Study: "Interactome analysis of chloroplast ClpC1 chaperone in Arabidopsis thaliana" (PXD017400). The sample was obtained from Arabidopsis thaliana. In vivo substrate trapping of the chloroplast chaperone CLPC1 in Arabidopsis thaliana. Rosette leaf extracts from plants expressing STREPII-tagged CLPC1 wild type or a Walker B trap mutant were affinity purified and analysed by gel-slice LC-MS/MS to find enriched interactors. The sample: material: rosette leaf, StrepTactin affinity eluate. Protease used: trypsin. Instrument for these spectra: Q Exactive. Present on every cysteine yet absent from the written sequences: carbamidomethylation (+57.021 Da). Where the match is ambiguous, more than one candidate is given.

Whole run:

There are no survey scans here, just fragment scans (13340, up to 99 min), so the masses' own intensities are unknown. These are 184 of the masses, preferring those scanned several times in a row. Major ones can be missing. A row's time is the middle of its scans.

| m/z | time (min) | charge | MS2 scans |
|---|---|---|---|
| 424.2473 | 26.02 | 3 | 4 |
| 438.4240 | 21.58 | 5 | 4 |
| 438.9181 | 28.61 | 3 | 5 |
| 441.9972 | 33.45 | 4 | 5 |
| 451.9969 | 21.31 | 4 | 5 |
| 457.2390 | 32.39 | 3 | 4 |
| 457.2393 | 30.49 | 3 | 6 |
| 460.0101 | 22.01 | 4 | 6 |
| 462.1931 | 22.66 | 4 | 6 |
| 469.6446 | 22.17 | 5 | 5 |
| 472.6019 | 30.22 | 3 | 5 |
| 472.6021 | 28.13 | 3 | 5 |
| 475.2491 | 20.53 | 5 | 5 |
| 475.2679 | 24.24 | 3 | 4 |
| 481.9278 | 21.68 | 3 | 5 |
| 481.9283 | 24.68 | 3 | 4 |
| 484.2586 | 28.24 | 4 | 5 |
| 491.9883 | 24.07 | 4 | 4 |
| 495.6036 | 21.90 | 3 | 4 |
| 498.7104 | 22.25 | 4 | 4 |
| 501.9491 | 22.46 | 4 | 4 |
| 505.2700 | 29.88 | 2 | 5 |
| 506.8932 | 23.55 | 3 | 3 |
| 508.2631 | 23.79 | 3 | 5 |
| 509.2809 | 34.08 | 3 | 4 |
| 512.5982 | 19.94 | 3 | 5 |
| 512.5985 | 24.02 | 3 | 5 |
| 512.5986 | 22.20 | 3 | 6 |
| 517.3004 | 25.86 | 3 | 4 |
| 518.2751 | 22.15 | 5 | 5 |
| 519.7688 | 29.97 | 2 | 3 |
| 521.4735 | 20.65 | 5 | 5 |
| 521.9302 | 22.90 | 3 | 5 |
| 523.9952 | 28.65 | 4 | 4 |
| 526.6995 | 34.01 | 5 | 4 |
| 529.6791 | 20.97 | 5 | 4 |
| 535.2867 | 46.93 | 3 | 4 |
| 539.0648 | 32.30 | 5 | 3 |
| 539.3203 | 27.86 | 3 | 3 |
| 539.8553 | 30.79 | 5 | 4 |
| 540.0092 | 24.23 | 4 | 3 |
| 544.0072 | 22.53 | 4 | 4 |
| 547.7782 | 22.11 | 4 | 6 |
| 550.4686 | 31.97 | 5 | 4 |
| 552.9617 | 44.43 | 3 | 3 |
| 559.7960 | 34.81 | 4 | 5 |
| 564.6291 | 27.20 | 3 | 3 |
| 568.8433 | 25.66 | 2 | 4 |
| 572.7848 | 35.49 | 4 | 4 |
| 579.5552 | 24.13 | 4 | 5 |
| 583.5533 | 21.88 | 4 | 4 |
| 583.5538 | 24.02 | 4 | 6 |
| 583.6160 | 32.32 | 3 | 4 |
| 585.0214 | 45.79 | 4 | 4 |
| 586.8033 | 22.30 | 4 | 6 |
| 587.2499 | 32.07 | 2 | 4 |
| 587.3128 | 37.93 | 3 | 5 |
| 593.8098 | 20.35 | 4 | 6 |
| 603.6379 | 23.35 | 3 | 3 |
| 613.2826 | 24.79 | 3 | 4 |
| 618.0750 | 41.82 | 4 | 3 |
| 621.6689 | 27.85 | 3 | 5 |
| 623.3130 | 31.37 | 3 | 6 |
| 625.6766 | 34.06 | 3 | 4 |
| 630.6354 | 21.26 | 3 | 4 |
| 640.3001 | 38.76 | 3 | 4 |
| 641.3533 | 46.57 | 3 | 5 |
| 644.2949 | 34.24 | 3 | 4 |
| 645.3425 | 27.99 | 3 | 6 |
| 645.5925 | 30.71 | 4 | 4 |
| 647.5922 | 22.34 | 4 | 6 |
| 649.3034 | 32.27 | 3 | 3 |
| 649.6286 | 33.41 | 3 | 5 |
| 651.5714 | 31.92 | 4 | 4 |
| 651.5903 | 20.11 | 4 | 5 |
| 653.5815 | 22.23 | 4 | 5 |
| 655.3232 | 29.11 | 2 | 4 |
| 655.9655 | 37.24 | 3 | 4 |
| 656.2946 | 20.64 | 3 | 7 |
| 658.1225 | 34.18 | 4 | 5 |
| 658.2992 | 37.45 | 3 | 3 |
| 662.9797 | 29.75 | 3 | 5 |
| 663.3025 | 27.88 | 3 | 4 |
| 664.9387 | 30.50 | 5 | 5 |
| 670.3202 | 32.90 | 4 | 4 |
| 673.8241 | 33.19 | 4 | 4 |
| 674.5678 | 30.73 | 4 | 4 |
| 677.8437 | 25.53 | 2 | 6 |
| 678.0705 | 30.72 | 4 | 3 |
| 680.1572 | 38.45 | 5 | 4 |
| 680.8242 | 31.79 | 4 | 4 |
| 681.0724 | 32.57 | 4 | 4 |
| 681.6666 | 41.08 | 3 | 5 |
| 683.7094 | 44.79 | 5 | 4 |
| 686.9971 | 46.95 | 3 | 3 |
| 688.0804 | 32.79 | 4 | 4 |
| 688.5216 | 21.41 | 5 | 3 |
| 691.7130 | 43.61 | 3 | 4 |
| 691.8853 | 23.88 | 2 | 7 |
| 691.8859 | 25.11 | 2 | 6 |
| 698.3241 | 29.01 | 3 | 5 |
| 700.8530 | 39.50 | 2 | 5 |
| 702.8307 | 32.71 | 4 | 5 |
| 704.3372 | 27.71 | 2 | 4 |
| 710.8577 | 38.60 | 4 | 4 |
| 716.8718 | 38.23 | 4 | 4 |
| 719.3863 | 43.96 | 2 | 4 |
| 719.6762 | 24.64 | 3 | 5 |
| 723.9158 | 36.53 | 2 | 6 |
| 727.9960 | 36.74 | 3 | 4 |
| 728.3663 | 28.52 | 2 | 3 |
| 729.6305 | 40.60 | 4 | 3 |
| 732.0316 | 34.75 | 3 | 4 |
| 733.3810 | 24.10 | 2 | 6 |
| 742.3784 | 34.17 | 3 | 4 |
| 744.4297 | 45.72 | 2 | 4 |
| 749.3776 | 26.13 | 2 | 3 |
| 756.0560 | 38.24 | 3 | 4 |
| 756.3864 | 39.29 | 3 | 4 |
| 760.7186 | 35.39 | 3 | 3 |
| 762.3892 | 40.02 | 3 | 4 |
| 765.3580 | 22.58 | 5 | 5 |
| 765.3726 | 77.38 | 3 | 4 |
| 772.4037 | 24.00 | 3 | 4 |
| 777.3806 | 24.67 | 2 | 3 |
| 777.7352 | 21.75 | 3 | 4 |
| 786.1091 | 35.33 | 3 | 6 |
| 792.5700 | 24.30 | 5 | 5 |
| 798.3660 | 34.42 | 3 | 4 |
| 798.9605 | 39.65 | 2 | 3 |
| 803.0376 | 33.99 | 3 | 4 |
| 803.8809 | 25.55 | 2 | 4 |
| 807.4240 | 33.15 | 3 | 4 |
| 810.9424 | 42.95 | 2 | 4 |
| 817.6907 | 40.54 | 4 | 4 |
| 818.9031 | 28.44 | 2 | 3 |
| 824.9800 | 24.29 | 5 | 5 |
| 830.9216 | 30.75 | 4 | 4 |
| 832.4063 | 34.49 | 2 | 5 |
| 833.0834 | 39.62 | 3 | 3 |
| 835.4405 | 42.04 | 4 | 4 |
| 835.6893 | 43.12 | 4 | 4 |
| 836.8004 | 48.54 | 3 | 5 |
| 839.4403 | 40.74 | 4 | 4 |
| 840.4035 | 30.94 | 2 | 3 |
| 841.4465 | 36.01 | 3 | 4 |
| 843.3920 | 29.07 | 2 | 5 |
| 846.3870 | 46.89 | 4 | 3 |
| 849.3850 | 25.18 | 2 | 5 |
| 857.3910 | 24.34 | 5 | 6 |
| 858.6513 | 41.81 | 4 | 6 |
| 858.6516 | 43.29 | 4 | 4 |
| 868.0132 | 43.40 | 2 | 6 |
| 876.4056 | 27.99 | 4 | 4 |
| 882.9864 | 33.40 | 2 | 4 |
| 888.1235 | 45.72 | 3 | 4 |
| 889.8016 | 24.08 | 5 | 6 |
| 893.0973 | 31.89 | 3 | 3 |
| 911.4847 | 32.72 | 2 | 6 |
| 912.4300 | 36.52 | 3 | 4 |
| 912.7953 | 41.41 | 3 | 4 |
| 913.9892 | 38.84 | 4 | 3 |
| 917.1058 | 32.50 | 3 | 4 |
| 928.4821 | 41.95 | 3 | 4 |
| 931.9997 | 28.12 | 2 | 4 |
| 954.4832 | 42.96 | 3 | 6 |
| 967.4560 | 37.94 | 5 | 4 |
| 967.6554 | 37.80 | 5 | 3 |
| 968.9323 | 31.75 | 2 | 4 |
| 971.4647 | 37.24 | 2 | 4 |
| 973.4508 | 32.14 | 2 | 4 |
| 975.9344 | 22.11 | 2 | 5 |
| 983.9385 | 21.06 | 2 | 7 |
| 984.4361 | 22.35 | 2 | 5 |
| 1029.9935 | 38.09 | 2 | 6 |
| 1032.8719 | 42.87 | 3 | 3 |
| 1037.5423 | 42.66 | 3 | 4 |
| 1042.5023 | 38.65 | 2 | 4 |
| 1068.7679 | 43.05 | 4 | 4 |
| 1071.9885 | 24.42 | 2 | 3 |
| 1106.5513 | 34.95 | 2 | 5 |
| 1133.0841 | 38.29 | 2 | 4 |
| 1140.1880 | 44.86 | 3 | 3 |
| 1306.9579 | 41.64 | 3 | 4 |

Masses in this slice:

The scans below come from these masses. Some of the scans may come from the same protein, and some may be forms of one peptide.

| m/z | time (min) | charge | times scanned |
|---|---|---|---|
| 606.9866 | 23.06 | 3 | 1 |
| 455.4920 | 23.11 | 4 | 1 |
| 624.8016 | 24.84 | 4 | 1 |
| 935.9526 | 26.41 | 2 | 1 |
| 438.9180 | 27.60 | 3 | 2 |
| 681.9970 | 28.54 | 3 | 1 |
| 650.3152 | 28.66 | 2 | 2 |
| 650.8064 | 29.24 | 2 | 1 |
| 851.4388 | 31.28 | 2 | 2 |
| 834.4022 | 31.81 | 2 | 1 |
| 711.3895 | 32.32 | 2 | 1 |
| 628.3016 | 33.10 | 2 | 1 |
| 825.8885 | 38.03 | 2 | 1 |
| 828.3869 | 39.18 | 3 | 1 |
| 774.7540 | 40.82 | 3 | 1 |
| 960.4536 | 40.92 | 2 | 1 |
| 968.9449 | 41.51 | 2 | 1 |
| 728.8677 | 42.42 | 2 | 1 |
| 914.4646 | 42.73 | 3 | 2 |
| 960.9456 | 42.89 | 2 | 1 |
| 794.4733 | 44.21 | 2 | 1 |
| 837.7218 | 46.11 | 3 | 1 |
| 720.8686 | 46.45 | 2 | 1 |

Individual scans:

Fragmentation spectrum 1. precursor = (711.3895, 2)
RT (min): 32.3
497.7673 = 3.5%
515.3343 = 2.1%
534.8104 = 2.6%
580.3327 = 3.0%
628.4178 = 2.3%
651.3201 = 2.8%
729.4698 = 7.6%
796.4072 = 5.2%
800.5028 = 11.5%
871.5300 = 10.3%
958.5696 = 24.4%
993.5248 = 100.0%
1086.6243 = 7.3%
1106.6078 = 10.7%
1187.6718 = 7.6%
Plausible peptides:
#1 AYTQSAATLNLLR: 99%
Annotated peaks: 515.3343 = y4; 628.4178 = y5; 729.4698 = y6; 800.5028 = y7; 871.5300 = y8; 958.5696 = y9; 1086.6243 = y10; 1187.6718 = y11; 534.8104 = y10-H2O^2

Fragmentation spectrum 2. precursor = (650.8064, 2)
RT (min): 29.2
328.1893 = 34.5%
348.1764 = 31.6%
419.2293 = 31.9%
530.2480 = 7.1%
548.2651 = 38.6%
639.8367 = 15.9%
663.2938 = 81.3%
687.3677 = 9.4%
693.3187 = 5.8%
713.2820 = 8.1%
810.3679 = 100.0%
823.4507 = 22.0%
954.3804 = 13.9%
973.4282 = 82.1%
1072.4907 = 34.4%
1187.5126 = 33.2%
Plausible peptides:
#1 IDVYFN(+0.98)EASGGK: 99%
Annotated peaks: 419.2293 = y5; 548.2651 = y6; 663.2938 = y7; 810.3679 = y8; 973.4282 = y9; 1072.4907 = y10; 1187.5126 = y11; 328.1893 = b3; 530.2480 = y6-H2O

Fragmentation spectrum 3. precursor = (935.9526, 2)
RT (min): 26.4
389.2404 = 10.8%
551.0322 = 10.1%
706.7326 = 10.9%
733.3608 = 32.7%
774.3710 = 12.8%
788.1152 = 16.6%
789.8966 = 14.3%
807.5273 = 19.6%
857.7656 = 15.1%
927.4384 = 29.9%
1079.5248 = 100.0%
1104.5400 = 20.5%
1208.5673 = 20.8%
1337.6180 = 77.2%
Plausible peptides:
#1 EYLKEEPYTAEEIEK: 90%
Annotated peaks: 389.2404 = y3; 1079.5248 = y9; 1208.5673 = y10; 1337.6180 = y11; 733.3608 = y12^2; 789.8966 = y13^2; 774.3710 = b6-H2O; 927.4384 = prec-NH3^2

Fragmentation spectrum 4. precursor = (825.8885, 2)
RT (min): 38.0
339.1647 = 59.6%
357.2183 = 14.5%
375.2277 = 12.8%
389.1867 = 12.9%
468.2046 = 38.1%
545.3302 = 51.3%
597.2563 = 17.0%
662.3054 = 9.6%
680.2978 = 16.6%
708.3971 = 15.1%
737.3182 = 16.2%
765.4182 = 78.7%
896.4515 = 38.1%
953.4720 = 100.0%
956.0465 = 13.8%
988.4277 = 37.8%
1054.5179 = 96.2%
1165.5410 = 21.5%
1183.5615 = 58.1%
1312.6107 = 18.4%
Plausible peptides:
#1 (-17.03)-QNLEETGMGYGLEVK: 99%
Annotated peaks: 375.2277 = y3; 545.3302 = y5; 708.3971 = y6; 765.4182 = y7; 896.4515 = y8; 953.4720 = y9; 1054.5179 = y10; 1183.5615 = y11; 1312.6107 = y12; 339.1647 = b3; 468.2046 = b4; 597.2563 = b5; 357.2183 = y3-H2O; 1165.5410 = y11-H2O; 680.2978 = b6-H2O; 737.3182 = b7-H2O

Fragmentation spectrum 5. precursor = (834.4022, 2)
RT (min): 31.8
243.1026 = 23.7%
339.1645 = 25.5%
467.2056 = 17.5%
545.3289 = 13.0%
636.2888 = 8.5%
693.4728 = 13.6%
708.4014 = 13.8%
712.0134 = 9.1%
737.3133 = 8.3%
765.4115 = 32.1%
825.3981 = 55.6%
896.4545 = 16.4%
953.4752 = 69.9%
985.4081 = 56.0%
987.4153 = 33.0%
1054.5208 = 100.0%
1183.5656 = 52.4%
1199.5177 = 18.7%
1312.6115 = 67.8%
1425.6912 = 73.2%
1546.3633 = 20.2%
Against scan 4, this peptide measures about 17.03 Da heavier. Shared peaks include scan 4's y5, y7, y8, y9, y10, y11 and y12.
Plausible peptides:
#1 QNLEETGMGYGLEVK: 99%
Annotated peaks: 545.3289 = y5; 765.4115 = y7; 896.4545 = y8; 953.4752 = y9; 1054.5208 = y10; 1183.5656 = y11; 1312.6115 = y12; 1425.6912 = y13; 339.1645 = b3-NH3; 825.3981 = prec-H2O^2

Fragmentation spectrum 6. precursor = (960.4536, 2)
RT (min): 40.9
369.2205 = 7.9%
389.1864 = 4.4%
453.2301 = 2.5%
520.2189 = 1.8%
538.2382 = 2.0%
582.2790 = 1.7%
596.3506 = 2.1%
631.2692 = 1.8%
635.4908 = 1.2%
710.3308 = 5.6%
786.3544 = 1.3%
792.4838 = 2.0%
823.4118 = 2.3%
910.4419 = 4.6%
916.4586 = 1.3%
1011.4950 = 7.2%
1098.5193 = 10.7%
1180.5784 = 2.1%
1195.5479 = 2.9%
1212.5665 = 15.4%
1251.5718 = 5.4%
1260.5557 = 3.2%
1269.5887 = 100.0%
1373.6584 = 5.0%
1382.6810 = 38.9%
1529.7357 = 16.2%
Plausible peptides:
#1 MASTFIGNSTSIQEMFR: 99%
Annotated peaks: 453.2301 = y3; 582.2790 = y4; 710.3308 = y5; 823.4118 = y6; 910.4419 = y7; 1011.4950 = y8; 1098.5193 = y9; 1212.5665 = y10; 1269.5887 = y11; 1382.6810 = y12; 1529.7357 = y13; 538.2382 = b5; 1195.5479 = y10-NH3; 1251.5718 = y11-H2O; 520.2189 = b5-H2O

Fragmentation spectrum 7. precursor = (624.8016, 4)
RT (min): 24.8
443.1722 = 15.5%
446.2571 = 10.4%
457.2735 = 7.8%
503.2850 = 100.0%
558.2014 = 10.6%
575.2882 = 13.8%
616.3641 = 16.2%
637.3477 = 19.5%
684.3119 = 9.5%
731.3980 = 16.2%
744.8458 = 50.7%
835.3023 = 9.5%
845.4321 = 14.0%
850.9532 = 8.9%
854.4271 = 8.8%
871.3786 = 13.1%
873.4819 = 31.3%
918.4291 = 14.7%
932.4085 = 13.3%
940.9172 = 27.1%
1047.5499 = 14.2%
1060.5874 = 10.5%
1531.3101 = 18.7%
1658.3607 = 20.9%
Plausible peptides:
#1 VKAM(+15.99)EVDEKPTEDYNDIGGLEK: 90%
Annotated peaks: 446.2571 = y4; 503.2850 = y5; 616.3641 = y6; 731.3980 = y7; 845.4321 = y8; 575.2882 = b5; 918.4291 = b8; 744.8458 = b13^2; 940.9172 = b16^2; 684.3119 = b18^3; 854.4271 = b8-CH4SO; 932.4085 = b16-NH3^2

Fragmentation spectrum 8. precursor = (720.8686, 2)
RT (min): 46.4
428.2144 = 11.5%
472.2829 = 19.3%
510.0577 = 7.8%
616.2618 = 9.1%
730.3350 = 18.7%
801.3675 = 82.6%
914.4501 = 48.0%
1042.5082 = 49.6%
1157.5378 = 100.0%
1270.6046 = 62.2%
Plausible peptides:
#1 AVLDQLANYFMR: 99%
Annotated peaks: 730.3350 = y5; 801.3675 = y6; 914.4501 = y7; 1042.5082 = y8; 1157.5378 = y9; 428.2144 = int. DQLA

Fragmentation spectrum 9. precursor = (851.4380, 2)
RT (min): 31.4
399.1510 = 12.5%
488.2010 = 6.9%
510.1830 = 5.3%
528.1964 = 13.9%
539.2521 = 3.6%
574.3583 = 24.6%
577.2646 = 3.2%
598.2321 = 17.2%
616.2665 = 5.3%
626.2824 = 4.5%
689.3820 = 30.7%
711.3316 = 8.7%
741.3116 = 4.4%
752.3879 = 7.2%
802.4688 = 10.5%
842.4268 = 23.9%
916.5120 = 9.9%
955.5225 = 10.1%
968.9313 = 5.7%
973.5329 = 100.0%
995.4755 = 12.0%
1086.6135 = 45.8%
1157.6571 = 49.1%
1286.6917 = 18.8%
Plausible peptides:
#1 QSAEEAIGNLN(+0.98)GTVIGK: 98%
Annotated peaks: 574.3583 = y6; 689.3820 = y7; 802.4688 = y8; 916.5120 = y9; 973.5329 = y10; 1086.6135 = y11; 1157.6571 = y12; 1286.6917 = y13; 616.2665 = b6; 955.5225 = y10-H2O; 399.1510 = b4-NH3; 528.1964 = b5-NH3; 711.3316 = b7-H2O; 995.4755 = b10-H2O; 842.4268 = prec-H2O^2

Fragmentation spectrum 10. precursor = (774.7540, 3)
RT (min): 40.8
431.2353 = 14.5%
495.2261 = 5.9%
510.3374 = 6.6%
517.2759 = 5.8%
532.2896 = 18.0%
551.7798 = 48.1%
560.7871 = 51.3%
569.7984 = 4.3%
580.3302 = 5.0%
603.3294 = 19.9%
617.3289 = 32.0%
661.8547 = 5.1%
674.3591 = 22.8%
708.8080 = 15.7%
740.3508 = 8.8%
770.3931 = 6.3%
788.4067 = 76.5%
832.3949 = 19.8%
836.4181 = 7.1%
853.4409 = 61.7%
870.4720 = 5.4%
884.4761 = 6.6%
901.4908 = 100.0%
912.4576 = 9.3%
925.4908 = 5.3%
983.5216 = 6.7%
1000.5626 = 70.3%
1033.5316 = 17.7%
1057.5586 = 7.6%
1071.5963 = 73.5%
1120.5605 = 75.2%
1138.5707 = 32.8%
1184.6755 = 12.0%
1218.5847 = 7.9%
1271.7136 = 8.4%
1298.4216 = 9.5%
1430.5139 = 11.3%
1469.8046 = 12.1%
Plausible peptides:
#1 LPSIVNNDPTSLAVLNAATHFK: 99%
Annotated peaks: 431.2353 = y3; 532.2896 = y4; 603.3294 = y5; 674.3591 = y6; 788.4067 = y7; 901.4908 = y8; 1000.5626 = y9; 1071.5963 = y10; 1184.6755 = y11; 1271.7136 = y12; 1469.8046 = y14; 510.3374 = b5; 853.4409 = b8; 1138.5707 = b11; 770.3931 = y7-H2O; 884.4761 = y8-NH3; 983.5216 = y9-NH3; 836.4181 = b8-NH3; 1033.5316 = b10-H2O; 1120.5605 = b11-H2O

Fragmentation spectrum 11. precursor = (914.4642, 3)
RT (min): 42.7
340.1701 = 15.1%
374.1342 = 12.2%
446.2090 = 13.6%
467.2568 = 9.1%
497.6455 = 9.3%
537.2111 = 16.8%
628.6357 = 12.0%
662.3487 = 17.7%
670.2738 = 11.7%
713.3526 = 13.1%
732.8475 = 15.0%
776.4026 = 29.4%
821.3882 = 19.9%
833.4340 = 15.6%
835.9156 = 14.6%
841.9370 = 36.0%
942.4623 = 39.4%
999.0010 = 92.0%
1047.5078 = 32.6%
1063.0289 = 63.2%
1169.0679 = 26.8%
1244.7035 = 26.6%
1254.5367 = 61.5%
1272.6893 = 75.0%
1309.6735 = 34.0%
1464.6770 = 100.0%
Plausible peptides: no peptide assigned

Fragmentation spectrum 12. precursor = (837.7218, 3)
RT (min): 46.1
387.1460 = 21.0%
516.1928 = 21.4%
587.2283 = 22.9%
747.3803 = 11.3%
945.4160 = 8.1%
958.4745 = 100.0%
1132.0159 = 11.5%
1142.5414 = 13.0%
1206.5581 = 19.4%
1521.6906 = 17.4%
Plausible peptides:
#1 (+27.99)-SAAEEALQSFSGVTM(+15.99)PNAEQPFR: 40%
Annotated peaks: 747.3803 = y6; 958.4745 = y8; 1206.5581 = y10; 387.1460 = b4; 516.1928 = b5; 587.2283 = b6

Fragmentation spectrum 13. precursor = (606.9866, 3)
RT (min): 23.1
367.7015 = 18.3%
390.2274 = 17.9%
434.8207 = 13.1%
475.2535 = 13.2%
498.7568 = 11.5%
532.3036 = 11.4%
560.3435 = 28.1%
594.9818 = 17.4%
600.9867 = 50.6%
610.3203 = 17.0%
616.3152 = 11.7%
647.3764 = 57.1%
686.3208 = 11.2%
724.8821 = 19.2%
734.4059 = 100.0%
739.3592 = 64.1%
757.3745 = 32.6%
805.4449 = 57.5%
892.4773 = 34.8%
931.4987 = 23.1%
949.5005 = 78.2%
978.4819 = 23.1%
Plausible peptides:
#1 EAGLKEEIGSASSGIDKK: 99%
Annotated peaks: 560.3435 = y5; 647.3764 = y6; 734.4059 = y7; 805.4449 = y8; 892.4773 = y9; 949.5005 = y10; 475.2535 = y10^2; 724.8821 = y14^2; 757.3745 = b7; 931.4987 = y10-H2O; 610.3203 = b6-H2O; 739.3592 = b7-H2O; 498.7568 = b10-H2O^2; 600.9867 = prec-H2O^3

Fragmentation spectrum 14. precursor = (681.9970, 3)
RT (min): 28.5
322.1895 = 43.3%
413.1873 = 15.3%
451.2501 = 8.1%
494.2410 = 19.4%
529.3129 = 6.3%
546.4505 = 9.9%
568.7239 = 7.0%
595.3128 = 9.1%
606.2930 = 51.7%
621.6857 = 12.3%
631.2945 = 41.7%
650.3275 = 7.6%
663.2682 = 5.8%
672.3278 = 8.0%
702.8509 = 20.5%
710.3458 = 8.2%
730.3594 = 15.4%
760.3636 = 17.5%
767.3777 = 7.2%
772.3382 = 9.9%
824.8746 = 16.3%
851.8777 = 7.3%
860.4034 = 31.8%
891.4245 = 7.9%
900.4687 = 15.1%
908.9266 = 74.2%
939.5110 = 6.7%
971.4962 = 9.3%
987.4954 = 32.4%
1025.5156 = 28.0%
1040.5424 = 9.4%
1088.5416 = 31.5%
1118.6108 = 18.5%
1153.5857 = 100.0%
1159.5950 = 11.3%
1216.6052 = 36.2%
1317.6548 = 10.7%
Plausible peptides:
#1 NIPAEDSTGATSGLVHGDFR: 99%
Annotated peaks: 322.1895 = y2; 494.2410 = y4; 631.2945 = y5; 730.3594 = y6; 900.4687 = y8; 987.4954 = y9; 1088.5416 = y10; 1159.5950 = y11; 1216.6052 = y12; 1317.6548 = y13; 702.8509 = y14^2; 760.3636 = y15^2; 824.8746 = y16^2; 860.4034 = y17^2; 908.9266 = y18^2; 650.3275 = y13-H2O^2; 851.8777 = y17-NH3^2; 767.3777 = b16-NH3^2

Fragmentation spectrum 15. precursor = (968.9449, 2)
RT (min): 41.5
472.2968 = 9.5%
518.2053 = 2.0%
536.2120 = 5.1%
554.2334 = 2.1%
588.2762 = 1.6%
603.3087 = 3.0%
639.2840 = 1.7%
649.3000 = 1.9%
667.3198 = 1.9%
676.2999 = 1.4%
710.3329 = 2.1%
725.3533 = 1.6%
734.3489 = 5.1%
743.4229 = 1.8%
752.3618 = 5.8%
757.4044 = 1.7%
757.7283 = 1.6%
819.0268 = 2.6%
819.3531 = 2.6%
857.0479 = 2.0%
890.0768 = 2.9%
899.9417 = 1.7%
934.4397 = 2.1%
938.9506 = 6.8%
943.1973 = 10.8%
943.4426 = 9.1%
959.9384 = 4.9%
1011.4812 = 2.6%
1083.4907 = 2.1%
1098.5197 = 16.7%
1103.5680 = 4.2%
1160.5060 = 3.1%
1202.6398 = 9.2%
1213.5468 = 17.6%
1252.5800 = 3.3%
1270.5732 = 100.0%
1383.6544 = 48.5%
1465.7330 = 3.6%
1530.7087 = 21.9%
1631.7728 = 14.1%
Relative to scan 6, the neutral mass is about 16.98 Da heavier. Shared peaks include scan 6's y5, y8 and y9.
Plausible peptides:
#1 M(+15.99)ASTFIGN(+0.98)STSIQEMFR: 99%
Annotated peaks: 710.3329 = y5; 1011.4812 = y8; 1098.5197 = y9; 1213.5468 = y10; 1270.5732 = y11; 1383.6544 = y12; 1530.7087 = y13; 1631.7728 = y14; 554.2334 = b5; 667.3198 = b6; 1252.5800 = y11-H2O; 536.2120 = b5-H2O; 603.3087 = b6-CH4SO; 649.3000 = b6-H2O; 959.9384 = prec-H2O^2

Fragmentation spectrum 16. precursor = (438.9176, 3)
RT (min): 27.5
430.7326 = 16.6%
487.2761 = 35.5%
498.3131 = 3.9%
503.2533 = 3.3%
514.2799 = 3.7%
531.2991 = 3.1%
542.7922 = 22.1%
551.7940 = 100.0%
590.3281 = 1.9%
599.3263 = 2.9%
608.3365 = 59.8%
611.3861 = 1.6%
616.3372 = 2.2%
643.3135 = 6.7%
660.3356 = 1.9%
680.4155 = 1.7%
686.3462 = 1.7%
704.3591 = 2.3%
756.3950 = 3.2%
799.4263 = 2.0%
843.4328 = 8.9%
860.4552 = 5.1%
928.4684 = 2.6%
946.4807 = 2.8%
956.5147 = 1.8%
Plausible peptides:
#1 VLERLNSDLQK: 75%
#2 VLELRNSDLQK: 20%
These differ by one swap of neighbours.
Annotated peaks, taking the likeliest candidate: 704.3591 = y6; 487.2761 = y8^2; 551.7940 = y9^2; 608.3365 = y10^2; 611.3861 = b5; 686.3462 = y6-H2O; 799.4263 = y7-H2O; 956.5147 = y8-NH3; 542.7922 = y9-H2O^2; 599.3263 = y10-H2O^2

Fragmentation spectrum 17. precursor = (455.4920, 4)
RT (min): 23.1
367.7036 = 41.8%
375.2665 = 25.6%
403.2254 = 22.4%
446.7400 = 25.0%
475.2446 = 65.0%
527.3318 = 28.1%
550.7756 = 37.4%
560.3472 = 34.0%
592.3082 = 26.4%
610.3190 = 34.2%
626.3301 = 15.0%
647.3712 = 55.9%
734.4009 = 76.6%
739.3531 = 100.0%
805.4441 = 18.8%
The same neutral mass as scan 13, in a different charge state and at about the same time. Recurring here: that scan's y5, y6, y7, y8 and y10^2.
Plausible peptides:
#1 EAGLKEEIGSASSGIDKK: 90%
Annotated peaks: 560.3472 = y5; 647.3712 = y6; 734.4009 = y7; 367.7036 = y7^2; 805.4441 = y8; 403.2254 = y8^2; 446.7400 = y9^2; 475.2446 = y10^2; 610.3190 = b6-H2O; 739.3531 = b7-H2O

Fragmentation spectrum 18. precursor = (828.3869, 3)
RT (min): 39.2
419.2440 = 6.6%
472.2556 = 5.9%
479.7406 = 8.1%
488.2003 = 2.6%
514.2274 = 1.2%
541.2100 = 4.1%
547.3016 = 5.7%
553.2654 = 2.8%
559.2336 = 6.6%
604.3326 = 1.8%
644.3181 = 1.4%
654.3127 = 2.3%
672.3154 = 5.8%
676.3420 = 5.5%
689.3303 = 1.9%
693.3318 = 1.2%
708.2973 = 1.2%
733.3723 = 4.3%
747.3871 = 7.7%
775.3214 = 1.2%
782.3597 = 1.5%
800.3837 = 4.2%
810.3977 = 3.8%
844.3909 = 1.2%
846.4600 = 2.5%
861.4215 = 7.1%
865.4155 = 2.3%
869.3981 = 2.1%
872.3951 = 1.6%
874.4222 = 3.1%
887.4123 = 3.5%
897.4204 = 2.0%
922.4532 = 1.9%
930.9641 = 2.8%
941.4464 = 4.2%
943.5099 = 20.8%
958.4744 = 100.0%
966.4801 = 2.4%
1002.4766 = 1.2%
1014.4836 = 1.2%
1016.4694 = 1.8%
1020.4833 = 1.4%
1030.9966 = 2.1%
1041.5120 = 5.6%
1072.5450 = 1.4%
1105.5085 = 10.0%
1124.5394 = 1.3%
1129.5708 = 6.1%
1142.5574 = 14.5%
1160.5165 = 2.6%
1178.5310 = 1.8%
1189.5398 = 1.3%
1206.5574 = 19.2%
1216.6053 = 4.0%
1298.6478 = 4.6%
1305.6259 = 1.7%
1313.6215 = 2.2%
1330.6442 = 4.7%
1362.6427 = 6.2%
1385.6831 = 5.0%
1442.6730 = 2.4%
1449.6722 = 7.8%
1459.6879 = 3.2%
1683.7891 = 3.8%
Plausible peptides:
#1 SAAEEALQSFSGVTM(+15.99)PNAEQPFR: 99%
Annotated peaks: 419.2440 = y3; 547.3016 = y4; 676.3420 = y5; 747.3871 = y6; 861.4215 = y7; 958.4744 = y8; 479.7406 = y8^2; 1105.5085 = y9; 553.2654 = y9^2; 1206.5574 = y10; 1305.6259 = y11; 1362.6427 = y12; 1449.6722 = y13; 1683.7891 = y15; 488.2003 = b5; 559.2336 = b6; 672.3154 = b7; 800.3837 = b8; 887.4123 = b9; 1178.5310 = b12; 844.3909 = y7-NH3; 941.4464 = y8-NH3; 1041.5120 = y9-CH4SO; 1142.5574 = y10-CH4SO; 1189.5398 = y10-NH3; 644.3181 = y11-H2O^2; 1298.6478 = y12-CH4SO; 1385.6831 = y13-CH4SO; 897.4204 = y16-H2O^2; 654.3127 = b7-H2O; 782.3597 = b8-H2O; 869.3981 = b9-H2O; 1016.4694 = b10-H2O; 1160.5165 = b12-H2O
Likely also present: SALVTTAYDVENSGEPIEDLATGK, charge 3, m/z 827.41; its peaks: 604.3326 = y6; 733.3723 = y7; 846.4600 = y8; 922.4532 = b9; 943.5099 = y9; 1072.5450 = y10; 1129.5708 = y11; 1216.6053 = y12; 1330.6442 = y13; 1459.6879 = y14

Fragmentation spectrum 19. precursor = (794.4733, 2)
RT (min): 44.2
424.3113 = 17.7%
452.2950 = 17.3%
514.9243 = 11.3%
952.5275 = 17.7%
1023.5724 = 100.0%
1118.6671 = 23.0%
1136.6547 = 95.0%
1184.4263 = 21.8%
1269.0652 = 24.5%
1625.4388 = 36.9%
Plausible peptides:
#1 LAGPLLADTYVTLLK: 60%
Annotated peaks: 952.5275 = y8; 1023.5724 = y9; 1136.6547 = y10; 452.2950 = b5; 1118.6671 = y10-H2O

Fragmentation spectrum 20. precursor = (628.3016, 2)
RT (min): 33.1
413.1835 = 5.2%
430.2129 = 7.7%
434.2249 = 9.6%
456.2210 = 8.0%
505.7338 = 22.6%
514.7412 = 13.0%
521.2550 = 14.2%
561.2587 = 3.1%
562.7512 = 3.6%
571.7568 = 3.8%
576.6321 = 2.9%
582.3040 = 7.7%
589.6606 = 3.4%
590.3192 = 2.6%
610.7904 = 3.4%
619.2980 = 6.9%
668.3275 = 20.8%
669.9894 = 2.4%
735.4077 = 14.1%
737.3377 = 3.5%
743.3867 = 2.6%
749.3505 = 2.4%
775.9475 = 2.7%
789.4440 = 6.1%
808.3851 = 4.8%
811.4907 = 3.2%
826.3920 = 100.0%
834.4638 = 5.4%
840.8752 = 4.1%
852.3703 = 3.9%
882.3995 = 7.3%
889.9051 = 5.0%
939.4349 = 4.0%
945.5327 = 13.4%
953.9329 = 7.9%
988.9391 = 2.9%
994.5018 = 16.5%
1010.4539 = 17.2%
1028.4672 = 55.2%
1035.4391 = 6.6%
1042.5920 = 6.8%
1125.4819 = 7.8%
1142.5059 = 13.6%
Plausible peptides:
#1 LNW(+15.99)ASFSTGEK: 85%
#2 INW(+15.99)ASFSTGEK: 5%
Leucine and isoleucine cannot be told apart here.
Annotated peaks, taking the likeliest candidate: 434.2249 = y4; 521.2550 = y5; 668.3275 = y6; 826.3920 = y8; 1028.4672 = y9; 514.7412 = y9^2; 1142.5059 = y10; 571.7568 = y10^2; 430.2129 = b3; 737.3377 = y7-H2O; 808.3851 = y8-H2O; 1010.4539 = y9-H2O; 505.7338 = y9-H2O^2; 1125.4819 = y10-NH3; 562.7512 = y10-H2O^2; 413.1835 = b3-NH3; 619.2980 = prec-H2O^2

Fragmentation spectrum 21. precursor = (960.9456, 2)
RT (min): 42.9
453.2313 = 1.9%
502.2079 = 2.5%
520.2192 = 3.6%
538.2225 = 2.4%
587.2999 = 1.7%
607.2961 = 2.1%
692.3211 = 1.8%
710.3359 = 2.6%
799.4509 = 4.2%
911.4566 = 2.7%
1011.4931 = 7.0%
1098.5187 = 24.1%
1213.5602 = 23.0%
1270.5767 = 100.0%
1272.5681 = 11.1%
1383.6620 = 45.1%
Compared with scan 6, the neutral mass is about 0.98 Da heavier. Shared peaks include that scan's y3, y5, y8 and y9. Moved by the same mass: scan 6's y10 to 1213.5602, y11 to 1270.5767, y12 to 1383.6620.
Plausible peptides:
#1 MASTFIGN(+0.98)STSIQEMFR: 90%
Annotated peaks: 453.2313 = y3; 710.3359 = y5; 1011.4931 = y8; 1098.5187 = y9; 1213.5602 = y10; 1270.5767 = y11; 1383.6620 = y12; 692.3211 = y12^2; 538.2225 = b5; 520.2192 = b5-H2O

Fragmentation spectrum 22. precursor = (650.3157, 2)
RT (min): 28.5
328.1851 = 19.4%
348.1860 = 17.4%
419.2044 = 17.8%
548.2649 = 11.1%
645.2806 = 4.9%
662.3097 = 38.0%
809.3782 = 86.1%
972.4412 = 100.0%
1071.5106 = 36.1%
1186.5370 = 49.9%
Relative to scan 2, this peptide measures about 0.98 Da lighter. Recurring here: that scan's b3 and y6. Shifted by that mass: scan 2's y7 to 662.3097, y8 to 809.3782, y9 to 972.4412, y10 to 1071.5106, y11 to 1186.5370.
Plausible peptides:
#1 IDVYFNEASGGK: 99%
Annotated peaks: 348.1860 = y4; 548.2649 = y6; 662.3097 = y7; 809.3782 = y8; 972.4412 = y9; 1071.5106 = y10; 1186.5370 = y11; 328.1851 = b3; 645.2806 = y7-NH3

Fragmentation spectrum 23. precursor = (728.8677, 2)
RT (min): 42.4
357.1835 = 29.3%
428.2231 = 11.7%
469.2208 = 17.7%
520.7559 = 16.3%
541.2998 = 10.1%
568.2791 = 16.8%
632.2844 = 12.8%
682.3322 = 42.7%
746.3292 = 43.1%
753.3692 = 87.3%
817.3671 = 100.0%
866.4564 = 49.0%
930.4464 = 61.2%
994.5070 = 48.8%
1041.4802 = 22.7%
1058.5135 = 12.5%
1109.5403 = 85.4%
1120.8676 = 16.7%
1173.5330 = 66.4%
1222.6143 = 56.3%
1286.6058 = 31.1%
Relative to scan 8, this peptide measures about 16.00 Da heavier. Shifted by that mass: scan 8's y5 to 746.3292, y6 to 817.3671, y7 to 930.4464, y8 to 1058.5135, y9 to 1173.5330.
Plausible peptides:
#1 AVLDQLANYFM(+15.99)R: 99%
Annotated peaks: 469.2208 = y3; 632.2844 = y4; 746.3292 = y5; 817.3671 = y6; 930.4464 = y7; 1058.5135 = y8; 1173.5330 = y9; 1286.6058 = y10; 682.3322 = y5-CH4SO; 753.3692 = y6-CH4SO; 994.5070 = y8-CH4SO; 1041.4802 = y8-NH3; 1109.5403 = y9-CH4SO; 1222.6143 = y10-CH4SO

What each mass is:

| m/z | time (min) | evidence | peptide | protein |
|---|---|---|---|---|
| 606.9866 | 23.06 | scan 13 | EAGLKEEIGSASSGIDKK | PGD1 |
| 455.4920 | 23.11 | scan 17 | EAGLKEEIGSASSGIDKK | PGD1 |
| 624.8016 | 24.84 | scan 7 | VKAM(+15.99)EVDEKPTEDYNDIGGLEK | RPT5A (or a close relative) |
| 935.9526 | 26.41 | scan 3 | EYLKEEPYTAEEIEK | GAL1 |
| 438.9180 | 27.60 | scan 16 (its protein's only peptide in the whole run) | VLERLNSDLQK (uncertain) | NET1D, if the peptide is right (rests on one peptide) |
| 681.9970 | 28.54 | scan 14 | NIPAEDSTGATSGLVHGDFR | IBR3 |
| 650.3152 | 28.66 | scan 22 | IDVYFNEASGGK | TUBB4 |
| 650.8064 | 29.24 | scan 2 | IDVYFN(+0.98)EASGGK | TUBB4 |
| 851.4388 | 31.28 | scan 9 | QSAEEAIGNLN(+0.98)GTVIGK | RBP47A |
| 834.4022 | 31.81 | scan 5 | QNLEETGMGYGLEVK | AT5G66420 protein (Q9FJZ7) |
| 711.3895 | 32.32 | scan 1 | AYTQSAATLNLLR | DHS1 |
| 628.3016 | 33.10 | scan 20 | LNW(+15.99)ASFSTGEK | RBP47A (or a close relative) |
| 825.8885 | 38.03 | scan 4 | (-17.03)-QNLEETGMGYGLEVK | AT5G66420 protein (Q9FJZ7) |
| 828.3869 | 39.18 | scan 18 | SAAEEALQSFSGVTM(+15.99)PNAEQPFR | RBP47A |
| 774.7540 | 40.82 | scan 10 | LPSIVNNDPTSLAVLNAATHFK | GAL1 |
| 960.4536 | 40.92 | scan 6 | MASTFIGNSTSIQEMFR | TUBB4 (or a close relative) |
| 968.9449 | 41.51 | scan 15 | M(+15.99)ASTFIGN(+0.98)STSIQEMFR | TUBB4 (or a close relative) |
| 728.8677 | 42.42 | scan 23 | AVLDQLANYFM(+15.99)R | COP9 signalosome complex subunit 3 (A0A7G2FEI6) |
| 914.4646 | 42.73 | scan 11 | not assigned | - |
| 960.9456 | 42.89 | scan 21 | MASTFIGN(+0.98)STSIQEMFR | TUBB4 (or a close relative) |
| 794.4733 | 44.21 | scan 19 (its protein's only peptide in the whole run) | LAGPLLADTYVTLLK (uncertain) | At3g07690 (or a close relative), if the peptide is right (rests on one peptide) |
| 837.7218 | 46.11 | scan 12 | (+27.99)-SAAEEALQSFSGVTM(+15.99)PNAEQPFR (only a guess) | RBP47A, if the peptide is right |
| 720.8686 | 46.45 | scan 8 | AVLDQLANYFMR | COP9 signalosome complex subunit 3 (A0A7G2FEI6) |

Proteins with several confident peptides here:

- Scans 2, 6, 15, 21 and 22: 2 peptides of Tubulin beta-4 chain (TUBB4, P24636). These scans cover residues 47-58 and 363-379 of its 444 residues. 1 of the peptides could also come from a close relative.
- Scans 3 and 10: 2 peptides of Galactokinase (GAL1, Q9SEE5). These scans cover residues 319-333 and 339-360 of its 496 residues.
- Scans 9, 18 and 20: 3 peptides of Polyadenylate-binding protein RBP47A (RBP47A, F4I3B3). These scans cover residues 171-204 and 373-389 of its 445 residues. 1 of the peptides could also come from a close relative. Scan 12 may belong here too.